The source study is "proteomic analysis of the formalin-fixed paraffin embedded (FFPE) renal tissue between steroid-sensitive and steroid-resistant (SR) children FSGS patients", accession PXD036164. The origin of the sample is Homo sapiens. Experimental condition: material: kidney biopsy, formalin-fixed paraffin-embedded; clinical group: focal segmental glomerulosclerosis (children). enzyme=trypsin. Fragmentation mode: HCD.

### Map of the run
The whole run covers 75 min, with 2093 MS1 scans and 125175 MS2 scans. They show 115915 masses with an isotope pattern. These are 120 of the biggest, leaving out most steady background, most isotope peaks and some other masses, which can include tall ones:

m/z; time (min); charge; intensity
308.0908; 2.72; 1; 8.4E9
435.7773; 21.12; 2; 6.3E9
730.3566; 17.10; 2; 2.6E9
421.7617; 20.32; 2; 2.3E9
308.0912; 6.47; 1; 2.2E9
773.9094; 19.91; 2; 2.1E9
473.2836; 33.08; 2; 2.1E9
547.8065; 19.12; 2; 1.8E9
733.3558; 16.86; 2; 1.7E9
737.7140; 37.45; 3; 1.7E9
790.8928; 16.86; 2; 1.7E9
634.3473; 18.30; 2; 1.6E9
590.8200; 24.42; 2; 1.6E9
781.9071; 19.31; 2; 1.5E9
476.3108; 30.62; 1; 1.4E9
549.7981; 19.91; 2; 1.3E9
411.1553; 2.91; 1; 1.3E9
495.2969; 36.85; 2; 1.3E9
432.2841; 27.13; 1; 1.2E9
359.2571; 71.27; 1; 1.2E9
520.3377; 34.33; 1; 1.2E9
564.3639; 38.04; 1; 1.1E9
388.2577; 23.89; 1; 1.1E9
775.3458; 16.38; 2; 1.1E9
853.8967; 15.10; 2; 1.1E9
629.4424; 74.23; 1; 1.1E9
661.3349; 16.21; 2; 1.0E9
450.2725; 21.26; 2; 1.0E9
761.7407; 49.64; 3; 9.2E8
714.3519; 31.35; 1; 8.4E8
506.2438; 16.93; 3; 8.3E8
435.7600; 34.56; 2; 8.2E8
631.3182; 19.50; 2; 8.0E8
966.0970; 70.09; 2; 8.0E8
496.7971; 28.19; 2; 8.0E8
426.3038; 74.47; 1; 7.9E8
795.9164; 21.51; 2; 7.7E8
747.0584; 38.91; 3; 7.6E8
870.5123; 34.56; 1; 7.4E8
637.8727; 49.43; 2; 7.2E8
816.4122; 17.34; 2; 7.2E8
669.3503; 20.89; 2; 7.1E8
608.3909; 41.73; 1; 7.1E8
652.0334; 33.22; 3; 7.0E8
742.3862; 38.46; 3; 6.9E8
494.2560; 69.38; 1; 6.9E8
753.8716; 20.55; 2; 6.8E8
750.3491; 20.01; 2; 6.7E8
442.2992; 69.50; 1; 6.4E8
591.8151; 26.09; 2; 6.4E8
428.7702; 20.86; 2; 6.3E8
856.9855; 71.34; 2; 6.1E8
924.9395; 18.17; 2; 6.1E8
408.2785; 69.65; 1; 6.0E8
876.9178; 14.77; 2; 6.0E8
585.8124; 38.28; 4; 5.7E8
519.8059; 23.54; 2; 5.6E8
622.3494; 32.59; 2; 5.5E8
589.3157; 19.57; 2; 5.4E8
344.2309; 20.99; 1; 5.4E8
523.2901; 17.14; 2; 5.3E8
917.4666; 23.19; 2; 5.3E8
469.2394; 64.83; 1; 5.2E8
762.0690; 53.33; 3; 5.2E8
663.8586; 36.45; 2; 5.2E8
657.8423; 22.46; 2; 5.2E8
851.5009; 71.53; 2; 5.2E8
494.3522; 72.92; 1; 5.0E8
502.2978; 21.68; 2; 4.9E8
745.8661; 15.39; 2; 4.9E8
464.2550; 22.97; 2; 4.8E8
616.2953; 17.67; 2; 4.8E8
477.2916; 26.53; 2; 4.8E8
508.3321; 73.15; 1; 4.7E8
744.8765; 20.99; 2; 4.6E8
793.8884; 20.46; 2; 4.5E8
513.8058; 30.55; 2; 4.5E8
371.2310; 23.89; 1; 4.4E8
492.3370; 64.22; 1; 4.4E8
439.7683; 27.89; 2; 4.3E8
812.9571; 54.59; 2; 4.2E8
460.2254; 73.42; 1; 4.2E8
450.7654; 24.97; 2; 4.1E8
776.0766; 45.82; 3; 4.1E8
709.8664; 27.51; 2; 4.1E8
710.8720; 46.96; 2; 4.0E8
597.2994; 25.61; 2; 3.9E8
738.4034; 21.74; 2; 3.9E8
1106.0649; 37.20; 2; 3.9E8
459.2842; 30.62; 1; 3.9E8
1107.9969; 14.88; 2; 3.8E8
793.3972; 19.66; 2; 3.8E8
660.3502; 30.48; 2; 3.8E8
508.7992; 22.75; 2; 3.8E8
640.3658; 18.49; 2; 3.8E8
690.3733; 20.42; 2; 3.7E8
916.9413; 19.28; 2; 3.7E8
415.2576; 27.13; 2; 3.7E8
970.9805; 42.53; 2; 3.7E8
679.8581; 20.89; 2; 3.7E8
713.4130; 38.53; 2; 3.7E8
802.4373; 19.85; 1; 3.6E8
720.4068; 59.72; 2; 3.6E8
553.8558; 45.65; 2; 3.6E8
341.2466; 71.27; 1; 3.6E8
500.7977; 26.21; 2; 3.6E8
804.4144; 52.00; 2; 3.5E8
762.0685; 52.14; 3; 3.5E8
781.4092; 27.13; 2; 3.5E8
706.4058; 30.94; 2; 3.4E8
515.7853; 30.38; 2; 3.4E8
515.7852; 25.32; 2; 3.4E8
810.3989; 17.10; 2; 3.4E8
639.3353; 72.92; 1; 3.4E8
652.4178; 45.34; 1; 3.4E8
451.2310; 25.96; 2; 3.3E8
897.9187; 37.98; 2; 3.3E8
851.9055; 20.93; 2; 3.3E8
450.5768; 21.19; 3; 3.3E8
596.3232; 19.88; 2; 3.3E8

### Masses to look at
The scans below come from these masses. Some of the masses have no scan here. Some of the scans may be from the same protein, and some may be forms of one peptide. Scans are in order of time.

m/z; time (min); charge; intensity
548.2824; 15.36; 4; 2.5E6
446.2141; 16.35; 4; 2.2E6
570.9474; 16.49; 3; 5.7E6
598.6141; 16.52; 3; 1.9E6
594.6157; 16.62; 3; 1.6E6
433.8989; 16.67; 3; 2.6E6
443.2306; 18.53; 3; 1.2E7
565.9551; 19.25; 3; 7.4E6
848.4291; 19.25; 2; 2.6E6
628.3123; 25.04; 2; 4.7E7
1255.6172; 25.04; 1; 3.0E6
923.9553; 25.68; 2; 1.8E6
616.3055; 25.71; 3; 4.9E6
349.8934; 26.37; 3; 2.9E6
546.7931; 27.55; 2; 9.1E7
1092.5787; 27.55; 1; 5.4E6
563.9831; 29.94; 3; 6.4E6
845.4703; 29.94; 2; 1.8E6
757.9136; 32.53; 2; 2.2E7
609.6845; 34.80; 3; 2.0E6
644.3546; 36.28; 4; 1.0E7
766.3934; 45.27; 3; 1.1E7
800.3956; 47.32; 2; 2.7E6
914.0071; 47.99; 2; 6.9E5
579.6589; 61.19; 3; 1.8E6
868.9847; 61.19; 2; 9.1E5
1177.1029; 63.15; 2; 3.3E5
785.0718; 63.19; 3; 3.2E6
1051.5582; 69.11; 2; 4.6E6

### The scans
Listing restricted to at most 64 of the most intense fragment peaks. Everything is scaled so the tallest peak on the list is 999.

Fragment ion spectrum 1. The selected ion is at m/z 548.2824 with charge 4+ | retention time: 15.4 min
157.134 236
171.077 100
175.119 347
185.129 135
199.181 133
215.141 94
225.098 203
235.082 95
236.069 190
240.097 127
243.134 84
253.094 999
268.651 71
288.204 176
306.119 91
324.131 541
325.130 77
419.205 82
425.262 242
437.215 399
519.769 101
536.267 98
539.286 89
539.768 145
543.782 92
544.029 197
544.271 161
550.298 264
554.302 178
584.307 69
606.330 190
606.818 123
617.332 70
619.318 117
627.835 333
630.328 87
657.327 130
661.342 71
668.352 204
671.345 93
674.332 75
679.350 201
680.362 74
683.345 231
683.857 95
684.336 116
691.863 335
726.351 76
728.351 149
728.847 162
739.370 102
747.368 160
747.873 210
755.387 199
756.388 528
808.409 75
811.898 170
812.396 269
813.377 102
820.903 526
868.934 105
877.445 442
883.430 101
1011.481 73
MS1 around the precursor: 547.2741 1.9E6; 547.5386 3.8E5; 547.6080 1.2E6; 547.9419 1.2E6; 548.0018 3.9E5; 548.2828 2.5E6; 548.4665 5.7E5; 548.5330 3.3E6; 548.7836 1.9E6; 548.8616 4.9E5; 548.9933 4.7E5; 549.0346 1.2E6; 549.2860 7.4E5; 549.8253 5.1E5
Assigned peaks: 253.094 [b2]; 324.131 [b3]; 756.388 [y12^2]; 820.903 [y13^2]; 877.445 [y14^2]; 437.215 [b4]; 175.119 [y1]; 691.863 [y11^2]; 627.835 [y10^2]; 812.396 [y13-NH3^2]; 550.298 [b5]; 425.262 [y3]; 157.134 [internal AL-CO]; 683.345 [y11-NH3^2]; 747.873 [y12-NH3^2]; 668.352 [y5]; 225.098 [a2]; 679.350 [b6]; 755.387 [y6]; 544.029 [parent-NH3^4]; 554.302 [y4]; 288.204 [y2]; 811.898 [y13-H2O^2]; 747.368 [y12-H2O^2]; 185.129 [internal AL]; 619.318 [y10-NH3^2]; 868.934 [y14-NH3^2]; 883.430 [y7]; 235.082 [b2-H2O]; 215.141 [internal LE-CO]; 543.782 [parent-H2O^4]; 306.119 [b3-H2O]; 243.134 [internal LE]; 419.205 [b4-H2O]; 1011.481 [y8]; 661.342 [b6-H2O]; 268.651 [y4-H2O^2]; 584.307 [y9^2]
Best hit: DHALLEEQSK[Dimethyl]QQSNEHLR, high
From: Alpha-actinin-4 (ACTN4, O43707)

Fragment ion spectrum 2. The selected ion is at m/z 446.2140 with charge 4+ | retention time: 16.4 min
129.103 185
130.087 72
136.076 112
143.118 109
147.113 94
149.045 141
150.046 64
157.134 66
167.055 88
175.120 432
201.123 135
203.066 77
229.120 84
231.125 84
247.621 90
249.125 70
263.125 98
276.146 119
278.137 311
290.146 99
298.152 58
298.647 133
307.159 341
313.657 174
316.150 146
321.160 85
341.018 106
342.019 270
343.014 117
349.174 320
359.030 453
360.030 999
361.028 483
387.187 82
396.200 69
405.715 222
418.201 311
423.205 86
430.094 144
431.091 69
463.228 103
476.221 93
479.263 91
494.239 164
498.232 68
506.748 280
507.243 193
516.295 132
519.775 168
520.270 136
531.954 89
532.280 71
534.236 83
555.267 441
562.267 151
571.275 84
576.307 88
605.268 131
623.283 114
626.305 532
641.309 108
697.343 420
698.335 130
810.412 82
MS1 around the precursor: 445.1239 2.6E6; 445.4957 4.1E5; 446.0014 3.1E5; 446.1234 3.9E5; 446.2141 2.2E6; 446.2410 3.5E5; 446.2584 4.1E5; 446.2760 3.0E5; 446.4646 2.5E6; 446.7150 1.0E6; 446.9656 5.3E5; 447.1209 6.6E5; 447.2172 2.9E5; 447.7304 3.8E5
Assigned peaks: 626.305 [y5]; 555.267 [y4]; 175.120 [y1]; 697.343 [y6]; 349.174 [y6^2]; 278.137 [y4^2]; 418.201 [y3]; 506.748 [y9^2]; 405.715 [y7^2]; 129.103 [a1]; 313.657 [y5^2]; 494.239 [b4]; 562.267 [y10-H2O^2]; 316.150 [internal SDL]; 201.123 [internal DL-CO]; 276.146 [b2-H2O]; 623.283 [b5-H2O]; 641.309 [b5]; 463.228 [y8^2]; 290.146 [y2]; 476.221 [b4-H2O]; 247.621 [b4^2]; 423.205 [b3]; 321.160 [b5^2]; 571.275 [y10^2]; 229.120 [internal DL]; 534.236 [b9-H2O^2]; 810.412 [y7]; 387.187 [internal SDLA]; 203.066 [internal SD]; 498.232 [b13^3]
Best hit: [Formyl]-KHEAFESDLAAHQDR, low; or K[Formyl]HEAFESDLAAHQDR, very low
The fragments leave the site open.
From: Alpha-actinin-4 (ACTN4, O43707) (or a close relative), if the peptide is right

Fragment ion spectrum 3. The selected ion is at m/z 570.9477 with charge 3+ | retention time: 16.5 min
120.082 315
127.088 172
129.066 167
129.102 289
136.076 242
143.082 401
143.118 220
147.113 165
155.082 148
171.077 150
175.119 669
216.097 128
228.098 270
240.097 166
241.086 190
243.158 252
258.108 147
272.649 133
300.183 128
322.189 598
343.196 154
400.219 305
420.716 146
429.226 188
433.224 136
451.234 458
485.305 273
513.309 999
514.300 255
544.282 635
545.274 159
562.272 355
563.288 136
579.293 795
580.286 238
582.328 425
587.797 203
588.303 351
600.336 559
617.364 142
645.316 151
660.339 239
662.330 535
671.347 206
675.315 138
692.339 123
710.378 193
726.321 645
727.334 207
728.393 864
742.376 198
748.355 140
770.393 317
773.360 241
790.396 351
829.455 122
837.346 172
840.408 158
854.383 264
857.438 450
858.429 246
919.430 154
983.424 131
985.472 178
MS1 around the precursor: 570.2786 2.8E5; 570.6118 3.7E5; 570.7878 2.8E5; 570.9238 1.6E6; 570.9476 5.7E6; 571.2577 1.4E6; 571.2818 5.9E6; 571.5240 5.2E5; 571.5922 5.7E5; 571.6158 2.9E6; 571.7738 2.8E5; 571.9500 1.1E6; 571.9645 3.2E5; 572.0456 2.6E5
Assigned peaks: -
Best hit: unassigned

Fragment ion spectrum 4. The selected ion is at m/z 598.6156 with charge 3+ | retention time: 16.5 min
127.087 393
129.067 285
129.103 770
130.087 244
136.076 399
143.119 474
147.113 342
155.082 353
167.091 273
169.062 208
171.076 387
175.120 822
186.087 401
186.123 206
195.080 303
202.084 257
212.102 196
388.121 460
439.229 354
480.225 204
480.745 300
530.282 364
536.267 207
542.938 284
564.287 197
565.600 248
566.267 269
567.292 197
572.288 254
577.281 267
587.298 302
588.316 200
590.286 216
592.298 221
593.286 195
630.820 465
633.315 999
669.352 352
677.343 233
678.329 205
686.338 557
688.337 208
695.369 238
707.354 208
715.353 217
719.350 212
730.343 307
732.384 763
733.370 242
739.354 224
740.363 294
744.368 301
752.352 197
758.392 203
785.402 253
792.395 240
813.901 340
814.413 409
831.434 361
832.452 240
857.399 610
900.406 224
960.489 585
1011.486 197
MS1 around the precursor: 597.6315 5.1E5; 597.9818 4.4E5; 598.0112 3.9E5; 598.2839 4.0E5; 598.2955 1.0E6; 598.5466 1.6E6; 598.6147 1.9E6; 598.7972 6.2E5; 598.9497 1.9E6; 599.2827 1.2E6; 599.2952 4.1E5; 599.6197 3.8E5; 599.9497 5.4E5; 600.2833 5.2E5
Assigned peaks: 633.315 [y4]; 175.120 [y1]; 732.384 [y5]; 960.489 [y7]; 686.338 [y11-NH3^2]; 630.820 [y10^2]; 388.121 [b3-H2O]; 814.413 [y6-NH3]; 136.076 [imm. Y]; 530.282 [y8^2]; 831.434 [y6]; 439.229 [y3]; 587.298 [y9^2]; 480.745 [y7^2]; 715.353 [y5-NH3]
Best hit: EEM[Oxidation]QSNVEVVH[Carbamidomethyl]TYR, high
From: Protein NDRG1 (NDRG1, Q92597)

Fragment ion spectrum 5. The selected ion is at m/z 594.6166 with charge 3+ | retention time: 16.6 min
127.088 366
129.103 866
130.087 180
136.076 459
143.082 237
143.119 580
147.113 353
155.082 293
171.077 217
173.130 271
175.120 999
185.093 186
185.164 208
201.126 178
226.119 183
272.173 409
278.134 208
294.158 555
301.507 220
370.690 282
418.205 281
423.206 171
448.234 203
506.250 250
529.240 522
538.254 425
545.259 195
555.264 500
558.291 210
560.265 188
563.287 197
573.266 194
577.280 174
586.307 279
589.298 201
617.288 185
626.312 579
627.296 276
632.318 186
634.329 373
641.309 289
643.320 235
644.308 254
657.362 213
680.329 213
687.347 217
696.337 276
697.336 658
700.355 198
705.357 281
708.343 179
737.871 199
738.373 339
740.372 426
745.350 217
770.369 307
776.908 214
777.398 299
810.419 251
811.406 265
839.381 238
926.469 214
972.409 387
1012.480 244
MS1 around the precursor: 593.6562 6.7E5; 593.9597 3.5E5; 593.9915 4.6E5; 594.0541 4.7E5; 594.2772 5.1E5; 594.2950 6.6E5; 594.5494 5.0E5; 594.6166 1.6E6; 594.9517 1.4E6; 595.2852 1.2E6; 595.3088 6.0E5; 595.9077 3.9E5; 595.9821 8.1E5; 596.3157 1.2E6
Assigned peaks: 175.120 [y1]; 129.103 [a1]; 697.336 [y6]; 626.312 [y5]; 294.158 [b2]; 555.264 [y4]; 972.409 [b8]; 641.309 [b5]; 418.205 [y3]; 810.419 [y7]; 1012.480 [y9]; 839.381 [b7-H2O]; 680.329 [y12^2]; 278.134 [y4^2]; 423.206 [b3]
Best hit: K[Formyl]HEAFESDLAAHQDR, moderate
From: Alpha-actinin-4 (ACTN4, O43707) (or a close relative), if the peptide is right

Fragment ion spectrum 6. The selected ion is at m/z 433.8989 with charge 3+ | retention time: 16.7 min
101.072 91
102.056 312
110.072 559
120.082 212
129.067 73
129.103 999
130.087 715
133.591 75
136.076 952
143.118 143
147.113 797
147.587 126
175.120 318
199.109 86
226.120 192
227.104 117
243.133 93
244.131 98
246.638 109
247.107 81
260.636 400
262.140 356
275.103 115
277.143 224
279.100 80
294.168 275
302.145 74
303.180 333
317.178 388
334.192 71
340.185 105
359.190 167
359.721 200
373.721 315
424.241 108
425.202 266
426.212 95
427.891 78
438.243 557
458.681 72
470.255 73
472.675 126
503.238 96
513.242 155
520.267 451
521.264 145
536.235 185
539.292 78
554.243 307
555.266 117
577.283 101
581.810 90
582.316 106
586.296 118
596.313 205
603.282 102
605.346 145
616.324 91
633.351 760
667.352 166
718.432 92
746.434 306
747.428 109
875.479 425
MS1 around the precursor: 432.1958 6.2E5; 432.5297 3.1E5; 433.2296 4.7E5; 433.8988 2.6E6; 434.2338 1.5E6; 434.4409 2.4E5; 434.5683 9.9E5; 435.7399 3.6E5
Assigned peaks: 129.103 [y1-H2O]; 136.076 [imm. Y]; 147.113 [y1]; 633.351 [b5]; 130.087 [y1-NH3]; 110.072 [imm. H]; 438.243 [b7^2]; 520.267 [b4]; 875.479 [b7]; 260.636 [b4^2]; 317.178 [b5^2]; 262.140 [y2]; 373.721 [b6^2]; 102.056 [imm. E]; 554.243 [y4]; 746.434 [b6]; 294.168 [b2]; 425.202 [y3]; 277.143 [b2-NH3]; 536.235 [y4-H2O]; 147.587 [b2^2]; 227.104 [internal PE]; 582.316 [internal PELIE]; 340.185 [internal PEL]; 577.283 [b9^2]; 244.131 [y2-H2O]; 503.238 [b4-NH3]; 243.133 [internal EL]; 616.324 [b5-NH3]; 581.810 [y9^2]; 199.109 [internal PE-CO]; 279.100 [internal YD]; 427.891 [parent-H2O^3]
Best hit: HRPELIEYDK, very high
From: Alpha-actinin-4 (ACTN4, O43707)

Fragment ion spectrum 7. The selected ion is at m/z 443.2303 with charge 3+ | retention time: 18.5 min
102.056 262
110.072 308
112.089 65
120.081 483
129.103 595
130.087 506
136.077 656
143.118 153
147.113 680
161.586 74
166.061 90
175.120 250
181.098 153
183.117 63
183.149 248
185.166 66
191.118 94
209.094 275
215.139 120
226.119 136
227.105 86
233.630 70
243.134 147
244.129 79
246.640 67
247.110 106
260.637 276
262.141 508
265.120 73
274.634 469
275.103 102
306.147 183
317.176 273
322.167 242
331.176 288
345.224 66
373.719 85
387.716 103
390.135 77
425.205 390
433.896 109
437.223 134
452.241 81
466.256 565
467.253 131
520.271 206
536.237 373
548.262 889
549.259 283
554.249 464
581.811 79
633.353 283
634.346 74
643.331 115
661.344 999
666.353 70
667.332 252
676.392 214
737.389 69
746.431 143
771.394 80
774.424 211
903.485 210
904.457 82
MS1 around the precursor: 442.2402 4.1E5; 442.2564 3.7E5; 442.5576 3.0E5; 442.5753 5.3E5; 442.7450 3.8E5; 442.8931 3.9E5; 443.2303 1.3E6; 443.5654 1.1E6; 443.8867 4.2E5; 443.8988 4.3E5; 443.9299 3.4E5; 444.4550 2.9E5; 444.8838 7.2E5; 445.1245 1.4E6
Against scan 6, the neutral mass is about 27.99 Da heavier. Shared peaks include scan 6's y1, y2, y3, y4 and y9^2. Shifted by that mass, divided by the ion's charge: that scan's b2 to 322.167, b2^2 to 161.586, b4 to 548.262, b4^2 to 274.634, b5 to 661.344.
Assigned peaks: 661.344 [b5]; 548.262 [b4]; 147.113 [y1]; 136.077 [imm. Y]; 129.103 [y1-H2O]; 262.141 [y2]; 130.087 [y1-NH3]; 274.634 [b4^2]; 554.249 [y4]; 425.205 [y3]; 536.237 [y4-H2O]; 110.072 [imm. H]; 331.176 [b5^2]; 633.353 [a5]; 209.094 [internal PE-H2O]; 102.056 [imm. E]; 667.332 [y5]; 322.167 [b2]; 774.424 [b6]; 243.134 [internal EL]; 746.431 [a6]; 437.223 [parent-H2O^3]; 215.139 [internal EL-CO]; 643.331 [b5-H2O]; 387.716 [b6^2]; 166.061 [b1]; 227.105 [internal PE]; 452.241 [b7^2]; 244.129 [y2-H2O]; 581.811 [y9^2]; 161.586 [b2^2]
Best hit: [Formyl]-HRPELIEYDK, high
From: Alpha-actinin-4 (ACTN4, O43707)

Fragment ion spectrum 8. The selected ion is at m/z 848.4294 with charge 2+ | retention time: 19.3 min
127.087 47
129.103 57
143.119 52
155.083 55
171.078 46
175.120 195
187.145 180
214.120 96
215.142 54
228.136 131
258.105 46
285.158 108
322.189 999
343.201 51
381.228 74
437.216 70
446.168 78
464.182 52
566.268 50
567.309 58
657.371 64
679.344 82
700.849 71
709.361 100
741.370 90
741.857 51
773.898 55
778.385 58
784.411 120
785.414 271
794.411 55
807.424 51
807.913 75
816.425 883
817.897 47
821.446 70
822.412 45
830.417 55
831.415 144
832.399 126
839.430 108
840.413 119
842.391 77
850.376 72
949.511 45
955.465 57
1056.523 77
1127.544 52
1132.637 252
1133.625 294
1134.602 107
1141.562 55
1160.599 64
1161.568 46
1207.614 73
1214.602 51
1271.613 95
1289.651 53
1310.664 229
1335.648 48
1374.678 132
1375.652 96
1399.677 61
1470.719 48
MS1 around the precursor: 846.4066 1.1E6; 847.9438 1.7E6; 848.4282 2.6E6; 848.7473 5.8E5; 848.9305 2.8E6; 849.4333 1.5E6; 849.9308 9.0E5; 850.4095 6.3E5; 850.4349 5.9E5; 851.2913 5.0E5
Assigned peaks: 322.189 [y2]; 816.425 [parent-CH4SO^2]; 1310.664 [b11-CH4SO]; 175.120 [y1]; 187.145 [a2]; 1374.678 [b11]; 839.430 [parent-H2O^2]; 709.361 [y11-CH4SO^2]; 741.370 [y11^2]; 679.344 [y5]; 821.446 [y6]; 437.216 [y3]; 215.142 [b2]; 1289.651 [y10-CH4SO]; 343.201 [b3]; 566.268 [y4]; 1335.648 [y10-H2O]; 949.511 [y7]
Best hit: TIQEM[Oxidation]QQK[Methyl]LEDFR, high
From: Alpha-actinin-4 (ACTN4, O43707)

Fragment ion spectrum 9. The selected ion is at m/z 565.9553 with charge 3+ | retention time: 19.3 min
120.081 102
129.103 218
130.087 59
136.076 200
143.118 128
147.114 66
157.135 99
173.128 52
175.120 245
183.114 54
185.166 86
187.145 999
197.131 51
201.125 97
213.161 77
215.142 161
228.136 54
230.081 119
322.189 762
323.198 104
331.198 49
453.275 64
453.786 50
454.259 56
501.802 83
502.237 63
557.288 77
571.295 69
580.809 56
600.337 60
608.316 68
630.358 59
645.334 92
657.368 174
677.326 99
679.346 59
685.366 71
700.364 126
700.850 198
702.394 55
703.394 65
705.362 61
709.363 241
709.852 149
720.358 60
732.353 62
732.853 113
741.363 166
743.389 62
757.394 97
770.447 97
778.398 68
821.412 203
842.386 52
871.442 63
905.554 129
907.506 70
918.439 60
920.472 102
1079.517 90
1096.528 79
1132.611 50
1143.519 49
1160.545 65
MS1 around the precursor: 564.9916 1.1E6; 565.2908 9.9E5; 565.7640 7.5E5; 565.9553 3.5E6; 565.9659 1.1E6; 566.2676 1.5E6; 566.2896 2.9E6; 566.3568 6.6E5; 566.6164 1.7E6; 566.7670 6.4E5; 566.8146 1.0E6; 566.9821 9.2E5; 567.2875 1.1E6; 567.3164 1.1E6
Assigned peaks: 187.145 [a2]; 322.189 [y2]; 175.120 [y1]; 709.363 [y11-CH4SO^2]; 741.363 [y11^2]; 215.142 [b2]; 732.853 [y11-NH3^2]; 120.081 [imm. F]; 677.326 [y10^2]; 645.334 [y10-CH4SO^2]; 557.288 [b9-NH3^2]; 732.353 [y11-H2O^2]; 679.346 [y5]; 197.131 [b2-H2O]
Best hit: TIQEM[Oxidation]QQK[Methyl]LEDFR, very low; or TIQE[Methyl]M[Oxidation]QQKLEDFR, very low
The fragments leave the site open.
From: Alpha-actinin-4 (ACTN4, O43707), if the peptide is right

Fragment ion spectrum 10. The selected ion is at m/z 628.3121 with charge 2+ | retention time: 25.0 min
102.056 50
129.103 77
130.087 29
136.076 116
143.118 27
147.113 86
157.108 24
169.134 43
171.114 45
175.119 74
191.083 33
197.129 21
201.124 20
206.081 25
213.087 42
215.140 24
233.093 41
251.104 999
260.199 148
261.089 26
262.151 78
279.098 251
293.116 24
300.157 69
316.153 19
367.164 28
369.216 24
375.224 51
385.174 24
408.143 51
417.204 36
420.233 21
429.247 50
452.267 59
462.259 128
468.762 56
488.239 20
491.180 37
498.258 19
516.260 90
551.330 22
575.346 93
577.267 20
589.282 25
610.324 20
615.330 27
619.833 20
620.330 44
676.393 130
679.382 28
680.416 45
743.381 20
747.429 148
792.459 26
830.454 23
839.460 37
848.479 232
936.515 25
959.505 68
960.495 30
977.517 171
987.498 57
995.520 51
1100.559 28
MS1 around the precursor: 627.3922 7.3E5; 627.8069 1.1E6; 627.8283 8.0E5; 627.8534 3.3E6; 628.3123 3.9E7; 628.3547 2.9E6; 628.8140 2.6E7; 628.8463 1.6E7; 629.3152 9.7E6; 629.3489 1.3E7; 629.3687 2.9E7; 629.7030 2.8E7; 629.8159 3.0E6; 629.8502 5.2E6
Assigned peaks: 251.104 [a2]; 279.098 [b2]; 848.479 [y8]; 977.517 [y9]; 260.199 [y2]; 747.429 [y7]; 676.393 [y6]; 462.259 [y4]; 136.076 [imm. Y]; 575.346 [y5]; 147.113 [y1]; 129.103 [y1-H2O]; 959.505 [y9-H2O]; 408.143 [b3]; 375.224 [y3]; 102.056 [imm. E]; 491.180 [b4-H2O]; 417.204 [internal TLSD]; 960.495 [y9-NH3]; 130.087 [y1-NH3]; 261.089 [b2-H2O]; 215.140 [internal TL]; 293.116 [internal YE]; 197.129 [internal TL-H2O]; 201.124 [internal LS]; 316.153 [internal LSD]
Best hit: DYETATLSDIK, very high
From: Alpha-actinin-4 (ACTN4, O43707)

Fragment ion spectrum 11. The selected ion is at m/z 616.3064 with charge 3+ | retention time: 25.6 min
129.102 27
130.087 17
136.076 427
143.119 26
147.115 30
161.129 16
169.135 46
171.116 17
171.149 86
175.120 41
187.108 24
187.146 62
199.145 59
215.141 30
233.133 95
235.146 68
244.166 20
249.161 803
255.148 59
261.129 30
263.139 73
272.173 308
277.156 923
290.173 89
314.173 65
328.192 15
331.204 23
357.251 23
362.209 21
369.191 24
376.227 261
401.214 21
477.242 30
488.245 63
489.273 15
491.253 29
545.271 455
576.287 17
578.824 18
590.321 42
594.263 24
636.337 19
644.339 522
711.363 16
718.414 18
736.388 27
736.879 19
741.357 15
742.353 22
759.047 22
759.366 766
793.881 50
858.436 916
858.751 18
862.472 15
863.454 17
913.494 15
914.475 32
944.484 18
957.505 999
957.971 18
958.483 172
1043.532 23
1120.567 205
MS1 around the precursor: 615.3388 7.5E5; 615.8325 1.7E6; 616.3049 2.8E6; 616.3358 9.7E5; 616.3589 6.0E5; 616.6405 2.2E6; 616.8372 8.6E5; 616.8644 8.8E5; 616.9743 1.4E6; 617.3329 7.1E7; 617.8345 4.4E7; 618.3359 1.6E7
Assigned peaks: 233.133 [a2]; 290.173 [y2]; 793.881 [y14^2]; 261.129 [b2]; 147.115 [y1]; 491.253 [y13^3]; 736.388 [y13^2]; 129.102 [y1-H2O]; 1043.532 [y9]; 636.337 [y11^2]; 578.824 [y10^2]; 944.484 [y8]; 130.087 [y1-NH3]
Best hit: M[Oxidation]LDAEDIVNTARPDE[Methyl]K, very low
From: Alpha-actinin-4 (ACTN4, O43707), if the peptide is right

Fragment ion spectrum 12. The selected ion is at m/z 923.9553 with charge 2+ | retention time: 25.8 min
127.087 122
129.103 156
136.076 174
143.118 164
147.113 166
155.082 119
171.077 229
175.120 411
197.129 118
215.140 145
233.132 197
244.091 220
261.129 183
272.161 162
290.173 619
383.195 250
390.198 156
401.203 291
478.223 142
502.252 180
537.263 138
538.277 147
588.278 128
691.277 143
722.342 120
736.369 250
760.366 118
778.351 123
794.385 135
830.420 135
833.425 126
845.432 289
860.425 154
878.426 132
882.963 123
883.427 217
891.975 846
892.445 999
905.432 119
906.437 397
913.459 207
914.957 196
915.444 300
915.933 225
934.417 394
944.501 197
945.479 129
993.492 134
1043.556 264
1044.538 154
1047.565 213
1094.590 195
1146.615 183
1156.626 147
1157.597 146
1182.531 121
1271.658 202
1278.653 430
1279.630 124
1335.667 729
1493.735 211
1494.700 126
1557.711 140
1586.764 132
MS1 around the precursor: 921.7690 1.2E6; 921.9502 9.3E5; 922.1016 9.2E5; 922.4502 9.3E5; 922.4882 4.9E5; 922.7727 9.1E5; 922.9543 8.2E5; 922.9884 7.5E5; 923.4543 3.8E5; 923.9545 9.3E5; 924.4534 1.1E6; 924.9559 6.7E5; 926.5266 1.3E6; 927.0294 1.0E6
Assigned peaks: 290.173 [y2]; 915.444 [parent-NH3^2]; 1043.556 [y9]; 383.195 [b4-CH4SO]; 736.369 [y13^2]; 1271.658 [y11]; 233.132 [a2]; 914.957 [parent-H2O^2]; 261.129 [b2]; 502.252 [y4]; 147.113 [y1]; 272.161 [y2-H2O]; 129.103 [y1-H2O]; 1156.626 [y10]; 1557.711 [b14]; 830.420 [y7]; 1586.764 [y14]; 197.129 [b2-CH4SO]
Best hit: M[Oxidation]LDAEDIVNTARPDE[Methyl]K, high
From: Alpha-actinin-4 (ACTN4, O43707)

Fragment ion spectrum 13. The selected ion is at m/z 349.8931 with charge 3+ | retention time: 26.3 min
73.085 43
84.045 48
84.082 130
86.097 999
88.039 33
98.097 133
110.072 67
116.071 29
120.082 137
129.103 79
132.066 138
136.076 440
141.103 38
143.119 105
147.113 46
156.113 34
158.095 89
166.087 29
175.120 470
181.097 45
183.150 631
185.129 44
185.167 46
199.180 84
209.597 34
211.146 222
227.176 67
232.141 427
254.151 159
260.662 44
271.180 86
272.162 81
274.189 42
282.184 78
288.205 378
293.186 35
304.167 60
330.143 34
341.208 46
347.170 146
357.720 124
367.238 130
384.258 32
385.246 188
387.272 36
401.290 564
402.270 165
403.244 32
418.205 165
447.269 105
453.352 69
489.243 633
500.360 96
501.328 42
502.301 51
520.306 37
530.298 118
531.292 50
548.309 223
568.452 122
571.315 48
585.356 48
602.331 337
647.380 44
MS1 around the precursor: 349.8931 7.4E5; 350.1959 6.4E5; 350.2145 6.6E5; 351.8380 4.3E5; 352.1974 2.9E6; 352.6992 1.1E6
Assigned peaks: 86.097 [imm. L/I]; 401.290 [y3]; 175.120 [y1]; 136.076 [imm. Y]; 288.205 [y2]; 548.309 [b4]; 385.246 [b3]; 254.151 [b2-H2O]; 367.238 [b3-H2O]; 530.298 [b4-H2O]; 500.360 [y4]; 158.095 [y1-NH3]; 271.180 [y2-NH3]; 199.180 [internal LL-CO]; 272.162 [b2]; 227.176 [internal LL]; 84.045 [imm. E-H2O]; 647.380 [b5]; 384.258 [y3-NH3]
Best hit: EK[Methyl]IYVLLR, moderate; or E[Methyl]KIYVLLR, very low
The fragments leave the site open.
From: Enhancer of rudimentary homolog (ERH, P84090)

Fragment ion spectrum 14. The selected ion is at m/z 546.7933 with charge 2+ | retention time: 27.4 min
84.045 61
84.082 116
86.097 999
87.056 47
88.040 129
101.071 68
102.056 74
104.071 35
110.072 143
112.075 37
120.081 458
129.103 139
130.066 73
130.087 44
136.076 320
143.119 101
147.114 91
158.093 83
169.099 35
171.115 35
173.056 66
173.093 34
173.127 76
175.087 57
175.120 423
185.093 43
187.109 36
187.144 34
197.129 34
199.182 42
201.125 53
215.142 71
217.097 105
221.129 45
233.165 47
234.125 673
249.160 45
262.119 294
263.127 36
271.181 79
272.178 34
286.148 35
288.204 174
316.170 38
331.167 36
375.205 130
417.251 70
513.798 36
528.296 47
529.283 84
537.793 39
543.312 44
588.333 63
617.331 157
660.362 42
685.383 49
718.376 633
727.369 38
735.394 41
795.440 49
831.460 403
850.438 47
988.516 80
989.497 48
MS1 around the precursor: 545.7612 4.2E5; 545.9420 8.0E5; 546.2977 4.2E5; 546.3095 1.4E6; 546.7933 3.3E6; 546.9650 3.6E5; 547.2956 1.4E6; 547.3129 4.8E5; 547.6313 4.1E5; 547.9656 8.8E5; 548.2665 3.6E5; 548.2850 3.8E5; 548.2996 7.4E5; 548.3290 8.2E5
Assigned peaks: 86.097 [imm. L/I]; 234.125 [a2]; 718.376 [y6]; 120.081 [imm. F]; 175.120 [y1]; 831.460 [y7]; 262.119 [b2]; 288.204 [y2]; 617.331 [y5]; 375.205 [b3]; 529.283 [b5-H2O]; 158.093 [y1-NH3]; 271.181 [y2-NH3]; 102.056 [imm. E]; 417.251 [y3]; 84.045 [imm. E-H2O]; 87.056 [a1]; 173.093 [internal TA]
Best hit: NFITAEELR, very high
From: Alpha-actinin-4 (ACTN4, O43707)

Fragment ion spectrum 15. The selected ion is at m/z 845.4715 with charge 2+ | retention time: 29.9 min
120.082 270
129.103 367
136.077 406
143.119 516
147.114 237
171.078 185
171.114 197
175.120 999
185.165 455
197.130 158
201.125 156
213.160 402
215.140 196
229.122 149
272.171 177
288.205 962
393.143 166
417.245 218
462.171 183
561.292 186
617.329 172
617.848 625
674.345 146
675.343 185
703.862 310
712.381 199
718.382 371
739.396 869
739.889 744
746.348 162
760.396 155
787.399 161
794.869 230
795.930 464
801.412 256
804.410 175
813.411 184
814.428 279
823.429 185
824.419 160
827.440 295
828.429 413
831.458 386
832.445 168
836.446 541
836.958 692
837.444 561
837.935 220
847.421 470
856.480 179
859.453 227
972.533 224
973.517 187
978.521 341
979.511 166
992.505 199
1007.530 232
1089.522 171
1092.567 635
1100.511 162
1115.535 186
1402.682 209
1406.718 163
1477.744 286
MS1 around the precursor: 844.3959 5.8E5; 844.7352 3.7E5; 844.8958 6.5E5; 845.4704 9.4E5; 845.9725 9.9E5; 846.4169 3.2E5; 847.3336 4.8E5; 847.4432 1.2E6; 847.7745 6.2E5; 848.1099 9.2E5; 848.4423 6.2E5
Relative to scan 14, the neutral mass is about 597.36 Da heavier. Recurring here: scan 14's y1, y2, y3, y5, y6 and y7.
Assigned peaks: 175.120 [y1]; 288.205 [y2]; 739.396 [y13^2]; 836.958 [parent-NH3^2]; 1092.567 [y9]; 617.848 [y10^2]; 836.446 [parent-H2O^2]; 795.930 [y14^2]; 185.165 [a2]; 213.160 [b2]; 831.458 [y7]; 718.382 [y6]; 978.521 [y8]; 703.862 [y12^2]; 1477.744 [y13]; 814.428 [y7-NH3]; 120.082 [imm. F]; 859.453 [b8]; 972.533 [b9]; 417.245 [y3]; 215.140 [internal IT]; 617.329 [y5]; 1406.718 [y12]; 197.130 [internal IT-H2O]
Best hit: VLAGDK[Methyl]NFITAEELR, high
From: Alpha-actinin-4 (ACTN4, O43707)

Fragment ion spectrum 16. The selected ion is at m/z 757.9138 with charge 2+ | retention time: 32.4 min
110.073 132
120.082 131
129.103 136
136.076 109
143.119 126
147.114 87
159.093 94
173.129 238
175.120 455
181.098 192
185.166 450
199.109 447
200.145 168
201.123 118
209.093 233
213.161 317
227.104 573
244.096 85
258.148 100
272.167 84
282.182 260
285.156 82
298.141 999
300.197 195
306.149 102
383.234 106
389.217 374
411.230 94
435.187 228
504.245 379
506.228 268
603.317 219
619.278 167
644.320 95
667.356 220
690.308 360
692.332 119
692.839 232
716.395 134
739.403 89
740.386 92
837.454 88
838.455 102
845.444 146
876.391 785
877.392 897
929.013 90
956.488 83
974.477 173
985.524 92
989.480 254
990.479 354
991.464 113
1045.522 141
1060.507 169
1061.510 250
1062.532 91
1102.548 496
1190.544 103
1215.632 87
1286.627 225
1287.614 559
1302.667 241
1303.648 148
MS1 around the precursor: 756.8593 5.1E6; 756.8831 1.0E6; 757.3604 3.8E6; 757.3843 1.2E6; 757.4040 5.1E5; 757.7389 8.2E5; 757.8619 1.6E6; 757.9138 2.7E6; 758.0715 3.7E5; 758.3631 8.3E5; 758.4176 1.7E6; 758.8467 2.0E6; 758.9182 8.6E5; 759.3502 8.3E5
Assigned peaks: 1102.548 [y11]; 185.166 [a2]; 504.245 [y5]; 389.217 [y4]; 213.161 [b2]; 282.182 [b3-H2O]; 1302.667 [y13]; 603.317 [y6]; 300.197 [b3]; 974.477 [y9]; 845.444 [y8]; 1045.522 [y10]; 129.103 [y1-H2O]; 716.395 [y7]; 201.123 [y2-NH3]; 258.148 [internal SIG]; 147.114 [y1]; 1215.632 [y12]
Best hit: LVSIGAEEIVDGNAK, very high
From: Alpha-actinin-4 (ACTN4, O43707)

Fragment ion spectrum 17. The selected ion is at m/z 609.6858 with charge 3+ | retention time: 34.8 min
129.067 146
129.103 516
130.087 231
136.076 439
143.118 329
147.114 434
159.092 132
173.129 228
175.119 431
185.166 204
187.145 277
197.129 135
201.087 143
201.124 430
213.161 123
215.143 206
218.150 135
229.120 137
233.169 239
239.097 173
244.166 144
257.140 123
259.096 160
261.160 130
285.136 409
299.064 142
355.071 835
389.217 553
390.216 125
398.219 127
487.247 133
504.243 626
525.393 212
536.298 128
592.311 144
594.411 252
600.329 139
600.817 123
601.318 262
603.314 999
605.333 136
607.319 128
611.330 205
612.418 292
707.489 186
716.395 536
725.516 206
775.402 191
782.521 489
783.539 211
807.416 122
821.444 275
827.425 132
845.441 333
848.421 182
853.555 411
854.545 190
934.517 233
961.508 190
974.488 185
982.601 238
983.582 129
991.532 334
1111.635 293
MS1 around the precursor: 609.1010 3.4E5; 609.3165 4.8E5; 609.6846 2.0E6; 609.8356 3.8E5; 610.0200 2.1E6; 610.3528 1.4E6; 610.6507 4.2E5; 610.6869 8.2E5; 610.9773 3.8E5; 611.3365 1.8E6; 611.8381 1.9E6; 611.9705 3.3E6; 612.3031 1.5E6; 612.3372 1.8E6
Relative to scan 16, this peptide measures about 312.22 Da heavier. Recurring here: that scan's y1, y4, y5, y6, y7, y8 and y9. Shifted by that mass: that scan's b3 to 612.418 (b6 here).
Assigned peaks: 603.314 [y6]; 504.243 [y5]; 389.217 [y4]; 716.395 [y7]; 129.103 [a2]; 782.521 [b8]; 147.114 [y1]; 201.124 [y2-NH3]; 853.555 [b9]; 845.441 [y8]; 1111.635 [b11]; 612.418 [b6]; 594.411 [b6-H2O]; 982.601 [b10]; 130.087 [y1-NH3]; 185.166 [internal LV-CO]; 707.489 [b7-H2O]; 974.488 [y9]; 259.096 [internal EE]; 129.067 [internal GA]; 201.087 [internal AE]; 218.150 [y2]; 827.425 [y8-H2O]; 213.161 [internal LV]
Best hit: GVK[Dimethyl]LVSIGAEEIVDGNAK, moderate
From: Alpha-actinin-4 (ACTN4, O43707), if the peptide is right

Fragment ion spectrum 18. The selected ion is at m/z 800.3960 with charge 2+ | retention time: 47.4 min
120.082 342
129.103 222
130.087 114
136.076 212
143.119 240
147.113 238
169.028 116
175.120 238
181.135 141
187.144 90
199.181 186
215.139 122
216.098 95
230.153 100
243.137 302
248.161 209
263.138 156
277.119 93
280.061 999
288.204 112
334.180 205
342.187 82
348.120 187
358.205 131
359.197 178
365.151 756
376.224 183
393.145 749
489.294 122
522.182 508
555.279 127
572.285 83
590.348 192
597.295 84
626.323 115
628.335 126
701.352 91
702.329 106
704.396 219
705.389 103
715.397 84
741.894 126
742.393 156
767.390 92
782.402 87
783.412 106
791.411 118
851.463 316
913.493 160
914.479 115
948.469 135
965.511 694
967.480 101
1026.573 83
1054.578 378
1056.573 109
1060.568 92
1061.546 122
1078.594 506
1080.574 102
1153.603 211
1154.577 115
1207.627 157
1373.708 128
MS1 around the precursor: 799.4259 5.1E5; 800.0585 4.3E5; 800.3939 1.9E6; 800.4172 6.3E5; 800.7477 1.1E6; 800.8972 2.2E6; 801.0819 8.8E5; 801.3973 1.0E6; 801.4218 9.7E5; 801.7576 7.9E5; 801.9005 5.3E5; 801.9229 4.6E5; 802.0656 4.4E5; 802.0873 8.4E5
Assigned peaks: 280.061 [b2]; 365.151 [a3]; 393.145 [b3]; 965.511 [y8]; 522.182 [b4]; 1078.594 [y9]; 120.082 [imm. F]; 851.463 [y7]; 243.137 [internal LE]; 147.113 [y1]; 129.103 [y1-H2O]; 704.396 [y6]; 248.161 [y2]; 590.348 [y5]; 376.224 [y3]; 359.197 [y3-NH3]; 1207.627 [y10]; 948.469 [y8-NH3]; 358.205 [y3-H2O]; 489.294 [y4]; 215.139 [internal TL]; 1061.546 [y9-NH3]; 130.087 [y1-NH3]; 230.153 [y2-H2O]; 216.098 [internal NT]; 1060.568 [y9-H2O]; 187.144 [internal TL-CO]
Best hit: C[Trioxidation]QLEINFNTLQTK, high
From: Alpha-actinin-4 (ACTN4, O43707) (or a close relative)

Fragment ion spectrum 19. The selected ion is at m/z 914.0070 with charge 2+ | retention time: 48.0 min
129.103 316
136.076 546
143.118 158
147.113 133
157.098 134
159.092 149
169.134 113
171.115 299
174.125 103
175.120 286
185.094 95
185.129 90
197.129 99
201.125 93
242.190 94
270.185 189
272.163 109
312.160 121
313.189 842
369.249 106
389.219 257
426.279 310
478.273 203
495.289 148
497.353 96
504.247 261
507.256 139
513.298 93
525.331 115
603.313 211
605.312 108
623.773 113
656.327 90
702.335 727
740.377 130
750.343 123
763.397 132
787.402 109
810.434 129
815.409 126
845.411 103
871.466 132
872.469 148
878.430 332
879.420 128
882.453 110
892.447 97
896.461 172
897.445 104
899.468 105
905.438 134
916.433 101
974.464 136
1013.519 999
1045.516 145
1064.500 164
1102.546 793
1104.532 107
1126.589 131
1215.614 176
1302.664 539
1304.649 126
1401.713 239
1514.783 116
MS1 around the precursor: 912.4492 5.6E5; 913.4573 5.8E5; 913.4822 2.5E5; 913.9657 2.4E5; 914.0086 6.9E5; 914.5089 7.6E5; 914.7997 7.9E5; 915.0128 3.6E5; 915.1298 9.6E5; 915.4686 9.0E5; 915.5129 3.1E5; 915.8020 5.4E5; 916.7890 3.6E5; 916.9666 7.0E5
Relative to scan 16, the neutral mass is about 312.19 Da heavier. The peaks in common include that scan's y4, y5, y6, y9, y10, y11, y12 and y13.
Assigned peaks: 313.189 [b3]; 1102.546 [y11]; 1302.664 [y13]; 129.103 [a2]; 426.279 [b4]; 504.247 [y5]; 389.219 [y4]; 1401.713 [y14]; 603.313 [y6]; 1215.614 [y12]; 1045.516 [y10]; 974.464 [y9]; 157.098 [b2]; 147.113 [y1]; 1514.783 [y15]; 525.331 [b5]; 369.249 [internal VK[Formyl]L]; 201.125 [y2-NH3]
Best hit: GVK[Formyl]LVSIGAEEIVDGNAK, high
From: Alpha-actinin-4 (ACTN4, O43707)

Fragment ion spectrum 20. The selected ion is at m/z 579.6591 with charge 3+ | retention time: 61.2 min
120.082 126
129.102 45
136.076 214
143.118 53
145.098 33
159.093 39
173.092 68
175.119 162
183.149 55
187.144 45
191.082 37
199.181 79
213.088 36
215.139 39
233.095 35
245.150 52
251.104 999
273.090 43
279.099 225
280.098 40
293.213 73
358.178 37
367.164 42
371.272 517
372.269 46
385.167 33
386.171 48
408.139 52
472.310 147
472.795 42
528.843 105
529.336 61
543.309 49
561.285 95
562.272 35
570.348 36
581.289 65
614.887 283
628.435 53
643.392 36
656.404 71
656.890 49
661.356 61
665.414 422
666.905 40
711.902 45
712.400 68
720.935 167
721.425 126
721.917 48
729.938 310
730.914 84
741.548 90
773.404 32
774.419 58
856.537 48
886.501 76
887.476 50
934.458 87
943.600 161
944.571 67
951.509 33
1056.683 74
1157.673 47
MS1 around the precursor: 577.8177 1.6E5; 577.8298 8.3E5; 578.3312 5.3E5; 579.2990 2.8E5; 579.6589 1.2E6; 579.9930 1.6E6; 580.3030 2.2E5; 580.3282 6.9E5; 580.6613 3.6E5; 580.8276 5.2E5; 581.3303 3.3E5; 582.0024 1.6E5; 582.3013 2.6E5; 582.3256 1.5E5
Relative to scan 10, the neutral mass is about 481.35 Da heavier. The peaks in common include that scan's b2 and b3. Moved by the same mass: scan 10's y2 to 741.548 (y6 here), y4 to 943.600 (y8 here), y5 to 1056.683 (y9 here).
Assigned peaks: 251.104 [a2]; 371.272 [y6^2]; 665.414 [y12^2]; 729.938 [y13^2]; 614.887 [y11^2]; 279.099 [b2]; 136.076 [imm. Y]; 720.935 [y13-H2O^2]; 175.119 [y1]; 943.600 [y8]; 721.425 [y13-NH3^2]; 528.843 [y9^2]; 741.548 [y6]; 1056.683 [y9]; 656.404 [y12-H2O^2]; 173.092 [internal TA]; 408.139 [b3]; 656.890 [y12-NH3^2]; 187.144 [internal TL-CO]; 215.139 [internal TL]; 145.098 [internal TA-CO]; 773.404 [b14-NH3^2]
Best hit: DYETATLSDIK[Dimethyl]ALIR, high
From: Alpha-actinin-4 (ACTN4, O43707)

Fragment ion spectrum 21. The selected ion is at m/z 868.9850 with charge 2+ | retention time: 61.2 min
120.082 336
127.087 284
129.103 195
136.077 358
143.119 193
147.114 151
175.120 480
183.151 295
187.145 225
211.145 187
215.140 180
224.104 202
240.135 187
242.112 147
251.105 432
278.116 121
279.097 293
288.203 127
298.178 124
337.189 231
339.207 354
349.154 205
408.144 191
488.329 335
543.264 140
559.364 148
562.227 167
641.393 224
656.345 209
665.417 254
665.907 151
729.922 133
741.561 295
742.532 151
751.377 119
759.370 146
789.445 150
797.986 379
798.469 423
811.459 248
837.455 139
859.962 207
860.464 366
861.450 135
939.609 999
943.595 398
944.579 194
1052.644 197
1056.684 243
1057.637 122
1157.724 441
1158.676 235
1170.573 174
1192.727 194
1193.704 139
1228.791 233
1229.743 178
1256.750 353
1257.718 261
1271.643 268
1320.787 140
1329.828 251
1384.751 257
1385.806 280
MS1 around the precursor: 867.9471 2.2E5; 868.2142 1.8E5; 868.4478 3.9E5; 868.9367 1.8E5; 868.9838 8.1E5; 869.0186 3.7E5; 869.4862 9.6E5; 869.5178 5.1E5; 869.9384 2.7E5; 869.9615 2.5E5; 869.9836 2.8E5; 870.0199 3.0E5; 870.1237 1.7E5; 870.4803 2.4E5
Same neutral mass as scan 20, at another charge and at about the same time. Recurring here: scan 20's b2, b3, y1, y8, y9, y12^2 and y13^2.
Assigned peaks: 175.120 [y1]; 1157.724 [y10]; 251.105 [a2]; 943.595 [y8]; 860.464 [parent-NH3^2]; 136.077 [imm. Y]; 279.097 [b2]; 665.417 [y12^2]; 1329.828 [y12]; 811.459 [y14^2]; 1056.684 [y9]; 859.962 [parent-H2O^2]; 408.144 [b3]; 729.922 [y13^2]; 288.203 [y2]
Best hit: DYETATLSDIK[Dimethyl]ALIR, moderate
From: Alpha-actinin-4 (ACTN4, O43707), if the peptide is right

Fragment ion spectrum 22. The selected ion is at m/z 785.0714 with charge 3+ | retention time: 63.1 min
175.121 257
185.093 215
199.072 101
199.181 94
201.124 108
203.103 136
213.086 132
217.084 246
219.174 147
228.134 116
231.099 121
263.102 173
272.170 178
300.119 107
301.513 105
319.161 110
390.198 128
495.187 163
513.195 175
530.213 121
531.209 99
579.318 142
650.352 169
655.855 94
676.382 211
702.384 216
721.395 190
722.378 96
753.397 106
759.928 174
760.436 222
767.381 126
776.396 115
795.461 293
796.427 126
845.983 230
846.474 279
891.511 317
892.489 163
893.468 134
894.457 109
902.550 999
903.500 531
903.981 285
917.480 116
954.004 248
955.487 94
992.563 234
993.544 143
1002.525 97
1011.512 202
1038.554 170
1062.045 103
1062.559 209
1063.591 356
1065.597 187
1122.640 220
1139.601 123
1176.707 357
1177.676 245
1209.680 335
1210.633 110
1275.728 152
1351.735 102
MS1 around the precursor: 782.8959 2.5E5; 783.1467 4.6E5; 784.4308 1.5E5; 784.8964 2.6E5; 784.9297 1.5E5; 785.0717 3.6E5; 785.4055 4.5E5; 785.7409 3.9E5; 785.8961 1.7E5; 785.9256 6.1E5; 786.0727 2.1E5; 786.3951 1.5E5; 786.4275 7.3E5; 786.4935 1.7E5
Assigned peaks: 903.500 [y17^2]; 1176.707 [y11]; 795.461 [y15^2]; 954.004 [y18^2]; 992.563 [y9]; 845.983 [y16^2]; 760.436 [y14^2+i]; 1011.512 [y19^2]; 759.928 [y14^2]; 203.103 [a2]; 213.086 [b2-H2O]; 390.198 [y4]; 231.099 [b2]; 530.213 [b5-H2O]; 319.161 [y3]; 1062.045 [y20^2]; 1002.525 [y19-H2O^2]
Best hit: ETTDTDTADQVIASFK[Dimethyl]VLAGDK, high
From: Alpha-actinin-4 (ACTN4, O43707)

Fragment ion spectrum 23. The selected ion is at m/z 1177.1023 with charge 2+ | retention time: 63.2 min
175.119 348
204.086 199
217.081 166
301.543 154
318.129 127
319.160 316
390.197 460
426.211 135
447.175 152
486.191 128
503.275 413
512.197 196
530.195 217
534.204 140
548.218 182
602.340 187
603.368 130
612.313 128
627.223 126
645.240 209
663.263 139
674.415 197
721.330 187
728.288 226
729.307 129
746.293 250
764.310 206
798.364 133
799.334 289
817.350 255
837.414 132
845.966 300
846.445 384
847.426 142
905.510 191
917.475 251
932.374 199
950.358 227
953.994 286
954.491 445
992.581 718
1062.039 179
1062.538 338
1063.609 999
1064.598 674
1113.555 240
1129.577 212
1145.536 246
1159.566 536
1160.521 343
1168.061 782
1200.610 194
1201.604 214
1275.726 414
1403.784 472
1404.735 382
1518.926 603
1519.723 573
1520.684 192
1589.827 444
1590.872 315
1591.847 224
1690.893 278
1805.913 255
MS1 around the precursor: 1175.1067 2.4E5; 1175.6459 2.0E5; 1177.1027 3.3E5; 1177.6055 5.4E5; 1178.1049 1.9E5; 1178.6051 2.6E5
The same neutral mass as scan 22, in a different charge state and at about the same time. The peaks in common include scan 22's y3, y4, y9, y16^2, y18^2 and y20^2.
Assigned peaks: 1063.609 [y10]; 1168.061 [parent-H2O^2]; 992.581 [y9]; 390.197 [y4]; 954.491 [y18^2+i]; 503.275 [y5]; 1062.538 [y20^2+i]; 319.160 [y3]; 845.966 [y16^2]; 953.994 [y18^2]; 746.293 [b7-H2O]; 950.358 [b9]; 645.240 [b6-H2O]; 602.340 [y6]; 548.218 [b5]; 1062.039 [y20^2]; 447.175 [b4]; 318.129 [internal TTD]
Best hit: ETTDTDTADQVIASFK[Dimethyl]VLAGDK, high
From: Alpha-actinin-4 (ACTN4, O43707)

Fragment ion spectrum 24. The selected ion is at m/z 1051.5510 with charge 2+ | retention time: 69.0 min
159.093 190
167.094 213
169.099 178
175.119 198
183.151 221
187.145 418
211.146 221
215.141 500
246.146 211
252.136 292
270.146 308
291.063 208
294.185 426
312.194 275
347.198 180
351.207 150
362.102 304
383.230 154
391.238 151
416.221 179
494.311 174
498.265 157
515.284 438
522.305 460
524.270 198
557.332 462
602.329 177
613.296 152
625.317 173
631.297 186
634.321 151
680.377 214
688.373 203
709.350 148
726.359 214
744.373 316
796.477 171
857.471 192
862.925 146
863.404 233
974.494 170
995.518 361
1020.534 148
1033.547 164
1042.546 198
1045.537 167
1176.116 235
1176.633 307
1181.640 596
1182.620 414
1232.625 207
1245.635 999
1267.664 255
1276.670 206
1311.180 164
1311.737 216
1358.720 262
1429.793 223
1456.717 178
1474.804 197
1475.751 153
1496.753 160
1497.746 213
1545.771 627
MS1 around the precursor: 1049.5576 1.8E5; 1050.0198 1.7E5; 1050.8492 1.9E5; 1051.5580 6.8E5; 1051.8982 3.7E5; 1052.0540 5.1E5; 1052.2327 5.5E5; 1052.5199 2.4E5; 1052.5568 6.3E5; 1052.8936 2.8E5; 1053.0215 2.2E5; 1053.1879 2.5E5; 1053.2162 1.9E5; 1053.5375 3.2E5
Assigned peaks: 1245.635 [y11]; 1181.640 [y11-CH4SO]; 744.373 [b7]; 1358.720 [y12]; 726.359 [b7-H2O]; 688.373 [y6]; 1042.546 [parent-H2O^2]; 159.093 [imm. W]; 1033.547 [y9]; 351.207 [y3]
Best hit: ISGWTQALPDM[Oxidation]VVSHLFGK, high
From: Protein NDRG1 (NDRG1, Q92597)

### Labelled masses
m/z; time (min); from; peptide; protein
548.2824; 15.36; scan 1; DHALLEEQSK[Dimethyl]QQSNEHLR; ACTN4
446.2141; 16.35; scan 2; [Formyl]-KHEAFESDLAAHQDR (uncertain); ACTN4 (or a close relative), if the peptide is right
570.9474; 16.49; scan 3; unassigned; -
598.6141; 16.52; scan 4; EEM[Oxidation]QSNVEVVH[Carbamidomethyl]TYR; NDRG1
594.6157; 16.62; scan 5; K[Formyl]HEAFESDLAAHQDR (uncertain); ACTN4 (or a close relative), if the peptide is right
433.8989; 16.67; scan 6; HRPELIEYDK; ACTN4
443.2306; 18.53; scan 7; [Formyl]-HRPELIEYDK; ACTN4
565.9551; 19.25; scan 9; TIQEM[Oxidation]QQK[Methyl]LEDFR (only a guess); ACTN4, if the peptide is right
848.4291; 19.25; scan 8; TIQEM[Oxidation]QQK[Methyl]LEDFR; ACTN4
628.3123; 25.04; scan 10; DYETATLSDIK; ACTN4
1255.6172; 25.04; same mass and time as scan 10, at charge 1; DYETATLSDIK; ACTN4
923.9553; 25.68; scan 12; M[Oxidation]LDAEDIVNTARPDE[Methyl]K; ACTN4
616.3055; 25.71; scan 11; M[Oxidation]LDAEDIVNTARPDE[Methyl]K (only a guess); ACTN4, if the peptide is right
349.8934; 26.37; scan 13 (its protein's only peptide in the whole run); EK[Methyl]IYVLLR (site uncertain); ERH (rests on one peptide)
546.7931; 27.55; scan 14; NFITAEELR; ACTN4
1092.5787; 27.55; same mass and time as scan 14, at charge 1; NFITAEELR; ACTN4
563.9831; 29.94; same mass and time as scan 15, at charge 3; VLAGDK[Methyl]NFITAEELR; ACTN4
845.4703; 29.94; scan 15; VLAGDK[Methyl]NFITAEELR; ACTN4
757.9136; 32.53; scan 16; LVSIGAEEIVDGNAK; ACTN4
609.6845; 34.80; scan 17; GVK[Dimethyl]LVSIGAEEIVDGNAK (uncertain); ACTN4, if the peptide is right
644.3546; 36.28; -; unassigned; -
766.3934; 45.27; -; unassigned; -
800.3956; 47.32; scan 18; C[Trioxidation]QLEINFNTLQTK; ACTN4 (or a close relative)
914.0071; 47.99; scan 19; GVK[Formyl]LVSIGAEEIVDGNAK; ACTN4
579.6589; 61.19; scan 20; DYETATLSDIK[Dimethyl]ALIR; ACTN4
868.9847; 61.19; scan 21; DYETATLSDIK[Dimethyl]ALIR (uncertain); ACTN4, if the peptide is right
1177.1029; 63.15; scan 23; ETTDTDTADQVIASFK[Dimethyl]VLAGDK; ACTN4
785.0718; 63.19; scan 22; ETTDTDTADQVIASFK[Dimethyl]VLAGDK; ACTN4
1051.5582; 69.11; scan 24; ISGWTQALPDM[Oxidation]VVSHLFGK; NDRG1

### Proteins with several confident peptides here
- Scans 1, 6, 7, 8, 10, 12, 14, 15, 16, 18, 19, 20, 22 and 23: 12 peptides of Alpha-actinin-4 (ACTN4, O43707). These scans cover residues 123-140, 205-214, 240-255, 324-336, 351-363, 440-454, 634-651 and 838-868 of its 911 residues. 1 of the peptides could also come from a close relative. Scans 2, 5, 9, 11, 17 and 21 may belong here too.
- Scans 4 and 24: 2 peptides of Protein NDRG1 (NDRG1, Q92597). These scans cover residues 180-212 of its 394 residues.